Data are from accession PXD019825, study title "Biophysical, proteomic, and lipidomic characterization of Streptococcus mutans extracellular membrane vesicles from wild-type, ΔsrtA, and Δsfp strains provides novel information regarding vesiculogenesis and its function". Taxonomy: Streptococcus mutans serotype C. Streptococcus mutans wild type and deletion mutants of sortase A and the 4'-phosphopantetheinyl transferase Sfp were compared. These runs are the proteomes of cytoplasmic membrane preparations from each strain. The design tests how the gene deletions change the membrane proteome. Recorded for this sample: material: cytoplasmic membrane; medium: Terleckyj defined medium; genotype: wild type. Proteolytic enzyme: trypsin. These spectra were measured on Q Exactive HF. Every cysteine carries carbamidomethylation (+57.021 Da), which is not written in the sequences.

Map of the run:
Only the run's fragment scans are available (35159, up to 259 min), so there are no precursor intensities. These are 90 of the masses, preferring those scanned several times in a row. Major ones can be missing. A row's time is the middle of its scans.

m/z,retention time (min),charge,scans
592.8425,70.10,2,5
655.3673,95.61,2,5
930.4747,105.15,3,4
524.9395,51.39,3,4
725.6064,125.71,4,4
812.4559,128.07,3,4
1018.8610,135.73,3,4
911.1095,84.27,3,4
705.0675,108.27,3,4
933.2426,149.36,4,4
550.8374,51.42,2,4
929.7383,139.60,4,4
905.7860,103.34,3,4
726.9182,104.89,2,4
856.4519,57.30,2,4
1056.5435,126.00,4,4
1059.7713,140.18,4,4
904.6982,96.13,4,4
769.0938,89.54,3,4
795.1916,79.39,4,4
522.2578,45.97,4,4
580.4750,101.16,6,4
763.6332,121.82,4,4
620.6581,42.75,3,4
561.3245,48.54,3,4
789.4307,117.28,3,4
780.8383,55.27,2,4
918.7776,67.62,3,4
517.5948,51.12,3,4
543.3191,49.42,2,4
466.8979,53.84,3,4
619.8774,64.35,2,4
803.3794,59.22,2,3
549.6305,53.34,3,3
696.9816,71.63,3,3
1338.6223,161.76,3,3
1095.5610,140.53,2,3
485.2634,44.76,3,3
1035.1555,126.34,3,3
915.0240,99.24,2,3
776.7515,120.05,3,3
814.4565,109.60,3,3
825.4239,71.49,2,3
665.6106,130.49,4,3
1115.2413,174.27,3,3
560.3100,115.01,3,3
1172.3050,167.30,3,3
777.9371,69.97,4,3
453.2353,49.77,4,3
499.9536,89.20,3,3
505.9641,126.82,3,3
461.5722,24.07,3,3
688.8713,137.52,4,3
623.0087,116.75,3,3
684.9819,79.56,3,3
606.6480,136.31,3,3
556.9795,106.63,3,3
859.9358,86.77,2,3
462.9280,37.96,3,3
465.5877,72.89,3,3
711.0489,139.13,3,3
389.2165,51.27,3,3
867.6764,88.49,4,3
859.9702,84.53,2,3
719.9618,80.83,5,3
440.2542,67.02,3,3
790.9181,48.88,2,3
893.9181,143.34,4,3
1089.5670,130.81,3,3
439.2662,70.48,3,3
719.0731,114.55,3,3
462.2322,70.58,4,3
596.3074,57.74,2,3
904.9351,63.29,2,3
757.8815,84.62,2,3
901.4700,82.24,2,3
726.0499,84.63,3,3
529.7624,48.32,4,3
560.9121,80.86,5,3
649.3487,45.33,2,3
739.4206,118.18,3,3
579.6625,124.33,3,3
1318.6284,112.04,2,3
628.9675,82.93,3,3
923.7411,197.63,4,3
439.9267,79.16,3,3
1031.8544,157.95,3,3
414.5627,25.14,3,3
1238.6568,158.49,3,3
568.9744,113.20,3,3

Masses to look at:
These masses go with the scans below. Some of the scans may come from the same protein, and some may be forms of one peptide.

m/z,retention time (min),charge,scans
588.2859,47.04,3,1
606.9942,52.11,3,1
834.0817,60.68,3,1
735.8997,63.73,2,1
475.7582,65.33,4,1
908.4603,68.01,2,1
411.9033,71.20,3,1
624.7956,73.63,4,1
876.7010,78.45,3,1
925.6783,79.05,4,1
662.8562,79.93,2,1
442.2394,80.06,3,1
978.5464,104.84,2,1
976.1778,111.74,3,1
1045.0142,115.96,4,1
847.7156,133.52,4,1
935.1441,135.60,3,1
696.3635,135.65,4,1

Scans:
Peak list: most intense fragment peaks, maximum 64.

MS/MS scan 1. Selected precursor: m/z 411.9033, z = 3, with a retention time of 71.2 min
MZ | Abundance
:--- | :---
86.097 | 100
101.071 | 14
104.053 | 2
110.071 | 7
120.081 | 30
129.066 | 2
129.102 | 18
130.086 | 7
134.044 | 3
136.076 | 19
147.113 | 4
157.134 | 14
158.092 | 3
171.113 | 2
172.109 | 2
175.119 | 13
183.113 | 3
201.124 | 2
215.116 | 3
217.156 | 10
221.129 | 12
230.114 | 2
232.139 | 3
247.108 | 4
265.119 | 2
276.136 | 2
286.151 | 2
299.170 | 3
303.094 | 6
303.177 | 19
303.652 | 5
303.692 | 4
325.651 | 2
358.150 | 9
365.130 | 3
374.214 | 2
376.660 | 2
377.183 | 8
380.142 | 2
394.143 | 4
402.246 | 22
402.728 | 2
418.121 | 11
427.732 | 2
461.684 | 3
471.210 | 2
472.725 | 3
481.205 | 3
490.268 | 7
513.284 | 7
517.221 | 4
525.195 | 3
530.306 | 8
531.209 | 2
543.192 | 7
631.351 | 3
Call: TFQLLTQVAGR
Confidence: very strong
What each peak is: 86.097 is immonium L/I, 101.071 is immonium Q, 120.081 is immonium F, 129.066 is AG internal, 158.092 is y1-NH3, 171.113 is VA internal, 175.119 is y1, 215.116 is y2-NH3, 221.129 is a2, 230.114 is TQ internal, 232.139 is y2, 276.136 is FQ internal, 286.151 is y3-NH3, 299.170 is QVA internal, 303.177 is y3, 377.183 is b3, 402.246 is y4, 490.268 is b4, 513.284 is y5-NH3, 530.306 is y5, 631.351 is y6

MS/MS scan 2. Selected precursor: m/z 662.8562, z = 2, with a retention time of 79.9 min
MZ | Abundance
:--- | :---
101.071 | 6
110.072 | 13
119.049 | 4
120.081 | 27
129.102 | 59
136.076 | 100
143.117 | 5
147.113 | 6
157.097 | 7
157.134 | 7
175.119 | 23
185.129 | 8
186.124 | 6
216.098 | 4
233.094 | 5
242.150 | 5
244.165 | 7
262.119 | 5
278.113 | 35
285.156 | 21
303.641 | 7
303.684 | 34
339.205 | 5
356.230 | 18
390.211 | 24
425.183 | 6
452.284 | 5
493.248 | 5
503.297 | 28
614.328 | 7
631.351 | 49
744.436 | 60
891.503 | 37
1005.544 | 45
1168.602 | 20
Call: GVYNFLQLSQR
Confidence: very strong
What each peak is: 101.071 is immonium Q, 120.081 is immonium F, 129.102 is a2, 136.076 is immonium Y, 157.097 is b2, 175.119 is y1, 216.098 is SQ internal, 242.150 is LQ internal, 262.119 is NF internal, 278.113 is YN internal, 390.211 is y3, 425.183 is YNF internal, 503.297 is y4, 614.328 is y5-NH3, 631.351 is y5, 744.436 is y6, 891.503 is y7, 1005.544 is y8, 1168.602 is y9

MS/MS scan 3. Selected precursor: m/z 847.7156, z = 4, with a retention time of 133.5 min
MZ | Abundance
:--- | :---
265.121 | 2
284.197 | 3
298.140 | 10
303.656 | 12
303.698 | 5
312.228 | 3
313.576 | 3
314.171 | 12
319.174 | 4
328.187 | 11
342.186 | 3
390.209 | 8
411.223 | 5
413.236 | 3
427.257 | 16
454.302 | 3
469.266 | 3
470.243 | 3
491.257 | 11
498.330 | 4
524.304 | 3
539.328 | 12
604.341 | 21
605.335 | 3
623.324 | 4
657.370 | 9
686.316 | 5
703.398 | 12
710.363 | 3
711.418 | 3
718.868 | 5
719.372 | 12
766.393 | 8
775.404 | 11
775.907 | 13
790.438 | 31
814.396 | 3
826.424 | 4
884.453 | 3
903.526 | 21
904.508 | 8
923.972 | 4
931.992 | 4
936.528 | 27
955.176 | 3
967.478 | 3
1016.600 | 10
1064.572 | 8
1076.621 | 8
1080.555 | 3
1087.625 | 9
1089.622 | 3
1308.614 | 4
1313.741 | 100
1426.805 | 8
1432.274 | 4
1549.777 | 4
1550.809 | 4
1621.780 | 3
Call: VIVDVPLMQTDKPFSYKIPEALLSVITAGSR
Confidence: strong
What each peak is: 298.140 is PEA internal, 312.228 is b3, 314.171 is VDV internal, 319.174 is y3, 328.187 is IVD internal, 342.186 is PLM internal, 390.209 is y4, 411.223 is VDVP internal, 427.257 is b4, 470.243 is PLMQ internal, 491.257 is y5, 524.304 is PEALL internal, 604.341 is y6, 657.370 is y13(2+), 686.316 is PLMQTD internal, 703.398 is y7, 790.438 is y8, 903.526 is y9, 1016.600 is y10, 1313.741 is y13, 1426.805 is y14

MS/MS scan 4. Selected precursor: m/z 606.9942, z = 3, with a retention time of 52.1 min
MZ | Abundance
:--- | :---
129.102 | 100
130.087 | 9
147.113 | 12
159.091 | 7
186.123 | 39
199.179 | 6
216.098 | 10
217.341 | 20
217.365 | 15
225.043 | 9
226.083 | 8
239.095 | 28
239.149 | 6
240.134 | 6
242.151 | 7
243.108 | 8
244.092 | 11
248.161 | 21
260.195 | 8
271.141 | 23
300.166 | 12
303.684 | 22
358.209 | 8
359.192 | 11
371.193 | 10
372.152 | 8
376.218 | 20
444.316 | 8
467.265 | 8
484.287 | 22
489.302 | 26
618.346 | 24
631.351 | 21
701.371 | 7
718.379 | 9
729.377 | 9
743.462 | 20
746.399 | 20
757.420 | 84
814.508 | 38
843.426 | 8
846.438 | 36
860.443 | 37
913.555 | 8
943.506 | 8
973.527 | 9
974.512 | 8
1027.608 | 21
Call: KQINFSQLNQEIQTK
Confidence: very strong
What each peak is: 129.102 is y1-H2O, 130.087 is y1-NH3, 147.113 is y1, 239.149 is b2-H2O, 240.134 is b2-NH3, 248.161 is y2, 358.209 is y3-H2O, 359.192 is y3-NH3, 371.193 is QEI internal, 372.152 is NQE internal, 376.218 is y3, 467.265 is b4-NH3, 484.287 is b4, 489.302 is y4, 618.346 is y5, 631.351 is b5, 701.371 is b6-NH3, 718.379 is b6, 729.377 is y6-NH3, 746.399 is y6, 843.426 is y7-NH3, 846.438 is b7, 860.443 is y7, 973.527 is y8
Probable co-eluting peptide: GKNVADAIAILK, 2+, precursor 606.87. Ions: 186.123 is b2, 260.195 is y2, 300.166 is b3, 444.316 is y4, 743.462 is y7, 1027.608 is y10

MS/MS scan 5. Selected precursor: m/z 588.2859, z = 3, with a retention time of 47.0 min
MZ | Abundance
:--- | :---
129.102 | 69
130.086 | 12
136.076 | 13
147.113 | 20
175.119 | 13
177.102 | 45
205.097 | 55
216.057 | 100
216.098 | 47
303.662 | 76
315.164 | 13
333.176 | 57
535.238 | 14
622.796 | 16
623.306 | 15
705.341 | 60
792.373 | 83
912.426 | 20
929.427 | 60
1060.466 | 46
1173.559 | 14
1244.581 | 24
Call: FGSQVAIMHSGLSDGEK
Confidence: very strong
What each peak is: 129.102 is y1-H2O, 130.086 is y1-NH3, 147.113 is y1, 177.102 is a2, 205.097 is b2, 216.098 is SQ internal, 315.164 is y3-H2O, 333.176 is y3, 535.238 is y5, 622.796 is y12(2+), 705.341 is y7, 792.373 is y8, 929.427 is y9, 1060.466 is y10, 1173.559 is y11, 1244.581 is y12

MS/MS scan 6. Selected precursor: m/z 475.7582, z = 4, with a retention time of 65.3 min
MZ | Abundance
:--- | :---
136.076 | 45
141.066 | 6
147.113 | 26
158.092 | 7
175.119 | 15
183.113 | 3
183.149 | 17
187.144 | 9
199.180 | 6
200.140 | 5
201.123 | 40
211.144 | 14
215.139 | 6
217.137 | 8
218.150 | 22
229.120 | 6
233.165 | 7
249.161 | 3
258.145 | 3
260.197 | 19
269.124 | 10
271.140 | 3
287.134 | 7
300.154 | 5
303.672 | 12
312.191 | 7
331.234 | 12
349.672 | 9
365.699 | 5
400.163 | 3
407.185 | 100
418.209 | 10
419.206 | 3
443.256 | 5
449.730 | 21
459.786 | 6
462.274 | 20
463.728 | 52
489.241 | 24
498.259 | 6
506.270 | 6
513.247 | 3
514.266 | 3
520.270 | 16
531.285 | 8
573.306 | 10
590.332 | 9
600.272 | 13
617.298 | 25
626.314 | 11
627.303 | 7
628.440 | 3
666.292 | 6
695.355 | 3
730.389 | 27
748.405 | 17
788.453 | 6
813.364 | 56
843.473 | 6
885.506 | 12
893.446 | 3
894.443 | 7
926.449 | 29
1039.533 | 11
Call: FGRHEADILLGTQMIAK
Confidence: very strong
What each peak is: 147.113 is y1, 200.140 is y2-H2O, 201.123 is y2-NH3, 218.150 is y2, 229.120 is DI internal, 269.124 is GTQ-H2O internal, 287.134 is GTQ internal, 300.154 is ADI internal, 331.234 is y3, 349.672 is b6(2+), 365.699 is y7-H2O(2+), 407.185 is b7(2+), 462.274 is y4, 463.728 is b8(2+), 498.259 is b4, 520.270 is b9(2+), 573.306 is y5-NH3, 590.332 is y5, 627.303 is b5, 730.389 is y7-H2O, 748.405 is y7, 813.364 is b7, 843.473 is y8-H2O, 926.449 is b8, 1039.533 is b9

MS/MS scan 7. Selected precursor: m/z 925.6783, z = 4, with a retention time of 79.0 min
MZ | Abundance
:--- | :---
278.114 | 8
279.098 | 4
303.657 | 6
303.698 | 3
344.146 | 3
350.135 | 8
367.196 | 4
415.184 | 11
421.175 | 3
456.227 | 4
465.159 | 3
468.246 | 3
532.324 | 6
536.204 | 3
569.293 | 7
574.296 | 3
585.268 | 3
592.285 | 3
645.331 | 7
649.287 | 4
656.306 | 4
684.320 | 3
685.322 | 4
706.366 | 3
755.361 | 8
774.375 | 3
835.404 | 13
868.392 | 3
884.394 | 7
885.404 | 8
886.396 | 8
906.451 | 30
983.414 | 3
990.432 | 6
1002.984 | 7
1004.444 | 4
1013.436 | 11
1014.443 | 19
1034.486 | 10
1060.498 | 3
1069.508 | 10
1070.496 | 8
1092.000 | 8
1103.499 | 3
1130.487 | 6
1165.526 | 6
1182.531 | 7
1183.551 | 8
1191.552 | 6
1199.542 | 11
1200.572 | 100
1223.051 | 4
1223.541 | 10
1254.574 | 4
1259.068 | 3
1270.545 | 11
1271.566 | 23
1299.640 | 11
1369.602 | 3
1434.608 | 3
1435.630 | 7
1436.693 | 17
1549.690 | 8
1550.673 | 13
Call: unassigned
Some peaks fit a peptide that may have been co-isolated: ADIDYAWEEADTTYGK, 2+, precursor 924.40. Ions: 367.196 is y3, 415.184 is b4, 468.246 is y4, 569.293 is y5, 649.287 is b6, 684.320 is y6, 755.361 is y7, 884.394 is y8, 1013.436 is y9

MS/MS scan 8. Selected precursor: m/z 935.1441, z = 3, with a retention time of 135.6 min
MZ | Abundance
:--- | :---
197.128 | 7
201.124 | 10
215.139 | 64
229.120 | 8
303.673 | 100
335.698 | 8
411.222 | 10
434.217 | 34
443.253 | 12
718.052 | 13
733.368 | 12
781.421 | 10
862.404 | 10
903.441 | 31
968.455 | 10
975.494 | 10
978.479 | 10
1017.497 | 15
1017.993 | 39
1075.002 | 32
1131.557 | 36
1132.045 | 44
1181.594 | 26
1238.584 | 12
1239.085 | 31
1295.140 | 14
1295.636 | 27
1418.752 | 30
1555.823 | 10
Call: TIIDVLDVEPVLNQEQLELADQMR + a sodium ion in place of a proton (+21.982 Da) (site open)
Confidence: weak
What each peak is: 197.128 is b2-H2O, 201.124 is ID-CO internal, 215.139 is b2, 229.120 is ID internal, 434.217 is y3, 443.253 is b4, 733.368 is y6, 862.404 is y7, 903.441 is y15(2+), 975.494 is y8, 1017.497 is y17(2+), 1075.002 is y18(2+), 1131.557 is y19(2+), 1238.584 is y21(2+), 1239.085 is y21(2+)+i, 1295.140 is y22(2+), 1295.636 is y22(2+)+i

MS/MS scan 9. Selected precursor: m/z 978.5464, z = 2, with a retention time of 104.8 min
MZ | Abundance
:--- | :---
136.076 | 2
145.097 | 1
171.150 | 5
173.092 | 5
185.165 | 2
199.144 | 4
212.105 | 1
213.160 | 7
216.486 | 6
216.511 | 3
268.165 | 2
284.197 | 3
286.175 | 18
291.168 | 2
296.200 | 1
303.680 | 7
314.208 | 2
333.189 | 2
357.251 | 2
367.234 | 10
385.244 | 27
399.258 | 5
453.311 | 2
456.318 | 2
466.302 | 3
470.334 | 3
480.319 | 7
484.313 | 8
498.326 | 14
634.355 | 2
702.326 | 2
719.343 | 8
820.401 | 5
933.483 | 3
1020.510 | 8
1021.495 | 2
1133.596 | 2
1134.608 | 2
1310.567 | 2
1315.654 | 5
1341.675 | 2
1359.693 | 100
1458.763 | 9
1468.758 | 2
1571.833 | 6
Call: TAIVLVPEISLTPQMTSR
Confidence: very strong
What each peak is: 145.097 is a2, 173.092 is b2, 185.165 is IV-CO internal, 213.160 is IV internal, 268.165 is b3-H2O, 284.197 is AIV internal, 286.175 is b3, 314.208 is ISL internal, 357.251 is a4, 367.234 is b4-H2O, 385.244 is b4, 470.334 is a5, 480.319 is b5-H2O, 498.326 is b5, 702.326 is y6-NH3, 719.343 is y6, 820.401 is y7, 933.483 is y8, 1020.510 is y9, 1133.596 is y10, 1134.608 is y10+i, 1341.675 is y12-H2O, 1359.693 is y12, 1458.763 is y13, 1571.833 is y14

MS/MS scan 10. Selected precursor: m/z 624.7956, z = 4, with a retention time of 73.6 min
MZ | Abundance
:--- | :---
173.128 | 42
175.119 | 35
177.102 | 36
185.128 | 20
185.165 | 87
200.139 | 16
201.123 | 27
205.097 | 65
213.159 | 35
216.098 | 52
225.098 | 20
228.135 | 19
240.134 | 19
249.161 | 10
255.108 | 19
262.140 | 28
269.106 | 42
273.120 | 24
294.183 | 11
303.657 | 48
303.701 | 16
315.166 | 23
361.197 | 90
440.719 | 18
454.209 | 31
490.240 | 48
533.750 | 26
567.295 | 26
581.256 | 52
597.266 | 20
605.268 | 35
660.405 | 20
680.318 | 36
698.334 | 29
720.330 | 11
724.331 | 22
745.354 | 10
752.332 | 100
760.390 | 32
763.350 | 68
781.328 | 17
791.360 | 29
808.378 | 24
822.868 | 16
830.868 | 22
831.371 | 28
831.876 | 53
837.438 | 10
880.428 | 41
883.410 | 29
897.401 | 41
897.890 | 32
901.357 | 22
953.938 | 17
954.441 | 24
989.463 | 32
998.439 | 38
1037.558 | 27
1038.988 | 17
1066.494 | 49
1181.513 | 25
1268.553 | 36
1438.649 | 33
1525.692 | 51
Relative to scan 5, the neutral mass is about 733.32 Da heavier. Recurring here: that scan's b2. Shifted by that mass: that scan's y1 to 880.428 (y6 here), y3 to 1066.494 (y8 here), y5 to 1268.553 (y10 here), y7 to 1438.649 (y12 here), y8 to 1525.692 (y13 here).
Call: FGSQVAIMHSGLSDGEKFDEWR
Confidence: very strong
What each peak is: 173.128 is LS-CO internal, 175.119 is y1, 177.102 is a2, 185.128 is AI internal, 200.139 is QV-CO internal, 201.123 is LS internal, 205.097 is b2, 216.098 is SQ internal, 225.098 is HS internal, 228.135 is QV internal, 255.108 is GSQ-H2O internal, 269.106 is MH internal, 273.120 is GSQ internal, 315.166 is SQV internal, 361.197 is y2, 440.719 is y6(2+), 490.240 is y3, 533.750 is y8(2+), 605.268 is y4, 752.332 is y5, 763.350 is y13(2+), 822.868 is y14-H2O(2+), 831.876 is y14(2+), 880.428 is y6, 897.401 is y15(2+), 953.938 is y16(2+), 954.441 is b9-NH3, 989.463 is y17(2+), 1038.988 is y18(2+), 1066.494 is y8, 1181.513 is y9, 1268.553 is y10, 1438.649 is y12, 1525.692 is y13

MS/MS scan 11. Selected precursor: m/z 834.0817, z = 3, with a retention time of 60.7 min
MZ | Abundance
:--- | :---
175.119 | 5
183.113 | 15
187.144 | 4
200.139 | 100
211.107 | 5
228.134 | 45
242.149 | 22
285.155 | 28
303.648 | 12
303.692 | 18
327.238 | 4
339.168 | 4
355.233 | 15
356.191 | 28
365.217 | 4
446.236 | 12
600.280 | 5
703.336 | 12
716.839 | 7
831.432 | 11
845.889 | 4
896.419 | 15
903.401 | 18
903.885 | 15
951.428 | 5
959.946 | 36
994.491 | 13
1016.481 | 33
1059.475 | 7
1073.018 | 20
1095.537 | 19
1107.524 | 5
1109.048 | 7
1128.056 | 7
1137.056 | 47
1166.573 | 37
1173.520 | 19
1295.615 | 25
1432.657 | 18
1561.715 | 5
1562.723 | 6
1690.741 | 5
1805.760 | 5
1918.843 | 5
Call: NIGAIIIDEEHEATYKQESSPR
Confidence: very strong
What each peak is: 175.119 is y1, 200.139 is a2, 211.107 is b2-NH3, 228.134 is b2, 242.149 is IGA internal, 285.155 is b3, 339.168 is b4-NH3, 355.233 is IGAI internal, 356.191 is b4, 446.236 is y4, 703.336 is y6, 716.839 is y12(2+), 831.432 is y7, 845.889 is y14(2+), 903.401 is y15(2+), 951.428 is y16-NH3(2+), 959.946 is y16(2+), 994.491 is y8, 1016.481 is y17(2+), 1073.018 is y18(2+), 1095.537 is y9, 1128.056 is y20-H2O(2+), 1137.056 is y20(2+), 1166.573 is y10, 1295.615 is y11, 1432.657 is y12, 1561.715 is y13, 1562.723 is y13+i, 1690.741 is y14, 1805.760 is y15, 1918.843 is y16

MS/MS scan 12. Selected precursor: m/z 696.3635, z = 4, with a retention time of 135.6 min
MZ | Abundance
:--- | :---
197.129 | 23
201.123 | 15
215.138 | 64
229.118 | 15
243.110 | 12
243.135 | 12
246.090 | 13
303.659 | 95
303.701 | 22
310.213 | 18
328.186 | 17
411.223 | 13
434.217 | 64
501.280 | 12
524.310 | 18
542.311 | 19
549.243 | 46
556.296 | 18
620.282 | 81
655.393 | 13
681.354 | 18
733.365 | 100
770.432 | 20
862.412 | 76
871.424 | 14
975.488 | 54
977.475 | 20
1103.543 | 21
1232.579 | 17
Call: TIIDVLDVEPVLNQEQLELADQMR isolated at M+1
Confidence: strong
What each peak is: 197.129 is b2-H2O, 201.123 is ID-CO internal, 215.138 is b2, 229.118 is ID internal, 243.110 is NQ internal, 243.135 is LE internal, 310.213 is b3-H2O, 328.186 is IDV internal, 434.217 is y3, 524.310 is b5-H2O, 542.311 is b5, 549.243 is y4, 620.282 is y5, 655.393 is b6, 681.354 is PVLNQE internal, 733.365 is y6, 770.432 is b7, 862.412 is y7, 975.488 is y8, 1103.543 is y9, 1232.579 is y10

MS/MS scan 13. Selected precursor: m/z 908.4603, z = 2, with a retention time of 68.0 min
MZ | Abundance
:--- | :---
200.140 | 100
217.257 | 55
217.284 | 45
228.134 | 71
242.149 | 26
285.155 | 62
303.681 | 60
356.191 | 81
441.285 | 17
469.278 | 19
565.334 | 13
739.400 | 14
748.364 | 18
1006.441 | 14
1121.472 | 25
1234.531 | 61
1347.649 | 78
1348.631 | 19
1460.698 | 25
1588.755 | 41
Relative to scan 11, this peptide measures about 684.32 Da lighter. Shared peaks include scan 11's b2, b3 and b4. Shifted by that mass: that scan's y14 to 1006.441 (y8 here).
Call: NIGAIIIDEEHEATYK
Confidence: strong
What each peak is: 200.140 is a2, 228.134 is b2, 242.149 is IGA internal, 285.155 is b3, 356.191 is b4, 441.285 is a5, 469.278 is b5, 565.334 is b6-NH3, 748.364 is y6, 1006.441 is y8, 1121.472 is y9, 1347.649 is y11, 1460.698 is y12, 1588.755 is y14

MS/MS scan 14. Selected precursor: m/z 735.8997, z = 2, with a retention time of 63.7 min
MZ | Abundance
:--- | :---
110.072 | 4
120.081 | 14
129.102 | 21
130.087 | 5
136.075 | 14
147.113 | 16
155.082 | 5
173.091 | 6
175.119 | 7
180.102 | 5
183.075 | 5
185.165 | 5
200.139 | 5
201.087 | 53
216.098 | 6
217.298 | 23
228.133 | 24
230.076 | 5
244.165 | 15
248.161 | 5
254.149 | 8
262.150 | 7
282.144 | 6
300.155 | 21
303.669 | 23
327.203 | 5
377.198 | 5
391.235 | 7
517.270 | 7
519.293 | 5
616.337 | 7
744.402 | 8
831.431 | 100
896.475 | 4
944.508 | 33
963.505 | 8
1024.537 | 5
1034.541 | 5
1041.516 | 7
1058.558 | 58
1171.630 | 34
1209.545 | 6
Call: EAVLNISQVEVNR
Confidence: very strong
What each peak is: 173.091 is a2, 175.119 is y1, 183.075 is b2-H2O, 200.139 is LN-CO internal, 201.087 is b2, 216.098 is SQ internal, 228.133 is LN internal, 282.144 is b3-H2O, 300.155 is b3, 327.203 is VLN internal, 517.270 is y4, 616.337 is y5, 744.402 is y6, 831.431 is y7, 944.508 is y8, 1041.516 is y9-NH3, 1058.558 is y9, 1171.630 is y10

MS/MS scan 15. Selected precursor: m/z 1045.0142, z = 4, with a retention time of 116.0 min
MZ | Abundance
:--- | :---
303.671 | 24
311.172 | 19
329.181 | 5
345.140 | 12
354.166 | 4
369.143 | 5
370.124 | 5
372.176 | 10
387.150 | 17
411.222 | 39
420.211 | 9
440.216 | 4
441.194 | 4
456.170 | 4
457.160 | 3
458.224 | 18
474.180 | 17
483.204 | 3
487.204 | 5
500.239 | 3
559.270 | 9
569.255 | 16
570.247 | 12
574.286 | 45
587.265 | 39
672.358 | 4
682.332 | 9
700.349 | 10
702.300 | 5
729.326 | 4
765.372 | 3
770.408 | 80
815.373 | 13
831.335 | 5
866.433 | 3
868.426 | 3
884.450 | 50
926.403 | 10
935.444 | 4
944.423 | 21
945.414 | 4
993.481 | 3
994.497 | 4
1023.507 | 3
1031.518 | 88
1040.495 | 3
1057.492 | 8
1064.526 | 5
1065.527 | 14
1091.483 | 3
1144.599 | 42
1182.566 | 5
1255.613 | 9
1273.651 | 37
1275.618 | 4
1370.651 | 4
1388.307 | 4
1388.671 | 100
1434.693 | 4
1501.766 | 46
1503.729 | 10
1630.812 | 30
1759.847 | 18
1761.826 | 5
Call: no peptide assigned
Some peaks fit a peptide that may have been co-isolated: LSQEEIDEIFNPVYYTK, 2+, precursor 1044.51. Ions: 329.181 is b3, 411.222 is y3, 458.224 is b4, 574.286 is y4, 587.265 is b5, 700.349 is b6, 770.408 is y6, 815.373 is b7, 884.450 is y7, 944.423 is b8, 1031.518 is y8, 1144.599 is y9, 1273.651 is y10, 1388.671 is y11, 1501.766 is y12, 1759.847 is y14

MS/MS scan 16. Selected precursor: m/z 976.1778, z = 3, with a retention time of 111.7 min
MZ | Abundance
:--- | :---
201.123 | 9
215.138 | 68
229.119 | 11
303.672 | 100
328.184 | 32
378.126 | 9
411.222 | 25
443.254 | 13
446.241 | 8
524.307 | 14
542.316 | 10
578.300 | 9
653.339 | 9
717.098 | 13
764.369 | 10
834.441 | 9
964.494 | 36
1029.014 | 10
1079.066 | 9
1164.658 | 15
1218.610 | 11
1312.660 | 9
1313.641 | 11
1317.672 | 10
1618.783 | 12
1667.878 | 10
Call: TIIDVLDVEPVLNQEQLELADQM(ox)RK isolated at M+1
Confidence: strong
What each peak is: 215.138 is b2, 328.184 is IDV internal, 443.254 is b4, 524.307 is b5-H2O, 542.316 is b5, 578.300 is y4, 764.369 is y6, 964.494 is y16(2+), 1029.014 is y17(2+), 1618.783 is y13

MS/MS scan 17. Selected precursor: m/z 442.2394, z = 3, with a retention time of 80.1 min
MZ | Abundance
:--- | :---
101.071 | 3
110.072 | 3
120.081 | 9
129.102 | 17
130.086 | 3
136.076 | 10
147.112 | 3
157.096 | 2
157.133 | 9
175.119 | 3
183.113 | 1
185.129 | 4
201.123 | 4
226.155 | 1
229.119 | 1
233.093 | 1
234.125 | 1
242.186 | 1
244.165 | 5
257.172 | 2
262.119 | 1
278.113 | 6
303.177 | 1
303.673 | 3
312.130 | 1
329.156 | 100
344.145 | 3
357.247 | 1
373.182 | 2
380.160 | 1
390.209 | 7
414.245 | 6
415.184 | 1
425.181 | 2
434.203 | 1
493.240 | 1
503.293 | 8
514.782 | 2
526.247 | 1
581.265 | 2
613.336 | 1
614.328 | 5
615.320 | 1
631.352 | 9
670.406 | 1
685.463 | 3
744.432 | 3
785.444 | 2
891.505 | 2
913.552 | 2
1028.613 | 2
Same neutral mass as scan 2, in a different charge state and at about the same time. Shared peaks include scan 2's b2, y1, y3, y4, y5, y6 and y7.
Call: GVYNFLQLSQR
Confidence: very strong
What each peak is: 101.071 is immonium Q, 120.081 is immonium F, 129.102 is a2, 136.076 is immonium Y, 157.096 is b2, 175.119 is y1, 303.177 is y2, 373.182 is y3-NH3, 390.209 is y3, 425.181 is YNF internal, 434.203 is b4, 503.293 is y4, 581.265 is b5, 613.336 is y5-H2O, 614.328 is y5-NH3, 631.352 is y5, 744.432 is y6, 891.505 is y7

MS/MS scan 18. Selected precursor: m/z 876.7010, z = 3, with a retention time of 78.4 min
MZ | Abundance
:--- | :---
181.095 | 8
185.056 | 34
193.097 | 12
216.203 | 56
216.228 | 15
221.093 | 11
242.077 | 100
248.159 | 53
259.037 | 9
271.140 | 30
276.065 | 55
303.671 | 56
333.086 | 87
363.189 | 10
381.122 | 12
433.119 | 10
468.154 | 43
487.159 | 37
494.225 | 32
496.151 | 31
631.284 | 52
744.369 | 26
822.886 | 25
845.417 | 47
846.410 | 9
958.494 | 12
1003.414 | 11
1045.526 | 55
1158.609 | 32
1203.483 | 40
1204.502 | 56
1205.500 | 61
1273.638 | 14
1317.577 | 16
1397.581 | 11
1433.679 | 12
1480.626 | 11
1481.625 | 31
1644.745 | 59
Call: DCGYVDNCPNCDISLTLHMDTK
Confidence: very strong
What each peak is: 193.097 is GY-CO internal, 221.093 is GY internal, 248.159 is y2, 276.065 is b2, 333.086 is b3, 363.189 is y3, 381.122 is CGY internal, 468.154 is a4, 487.159 is DNCP internal, 494.225 is y4, 496.151 is b4, 631.284 is y5, 744.369 is y6, 822.886 is y14(2+), 845.417 is y7, 958.494 is y8, 1045.526 is y9, 1158.609 is y10, 1273.638 is y11, 1433.679 is y12, 1644.745 is y14

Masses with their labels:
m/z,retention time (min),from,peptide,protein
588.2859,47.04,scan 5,FGSQVAIMHSGLSDGEK,priA
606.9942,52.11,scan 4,KQINFSQLNQEIQTK,priA
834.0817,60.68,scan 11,NIGAIIIDEEHEATYKQESSPR,priA
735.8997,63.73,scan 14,EAVLNISQVEVNR,priA
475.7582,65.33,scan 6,FGRHEADILLGTQMIAK,priA
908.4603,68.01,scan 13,NIGAIIIDEEHEATYK,priA
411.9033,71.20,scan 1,TFQLLTQVAGR,priA
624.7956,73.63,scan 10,FGSQVAIMHSGLSDGEKFDEWR,priA
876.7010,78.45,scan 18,DCGYVDNCPNCDISLTLHMDTK,priA
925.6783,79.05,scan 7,unknown,-
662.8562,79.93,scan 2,GVYNFLQLSQR,priA
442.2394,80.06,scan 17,GVYNFLQLSQR,priA
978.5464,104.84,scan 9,TAIVLVPEISLTPQMTSR,priA
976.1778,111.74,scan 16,TIIDVLDVEPVLNQEQLELADQM(ox)RK isolated at M+1,priA
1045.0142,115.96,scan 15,unknown,-
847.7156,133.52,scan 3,VIVDVPLMQTDKPFSYKIPEALLSVITAGSR,priA
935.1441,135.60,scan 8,"TIIDVLDVEPVLNQEQLELADQMR and a sodium ion in place of a proton (+21.982 Da), position not fixed by the fragments (only a guess)","priA, if the peptide is right"
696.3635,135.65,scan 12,TIIDVLDVEPVLNQEQLELADQMR isolated at M+1,priA

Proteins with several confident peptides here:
- Scans 1, 2, 3, 4, 5, 6, 9, 10, 11, 12, 13, 14, 16, 17 and 18: 14 peptides of Replication restart protein PriA (priA, Q8CWY3). These scans cover residues 7-37, 66-90, 135-149, 230-242, 307-324, 329-350, 373-394, 430-440, 502-523, 592-608 and 638-648 of its 794 residues. Scan 8 may belong here too.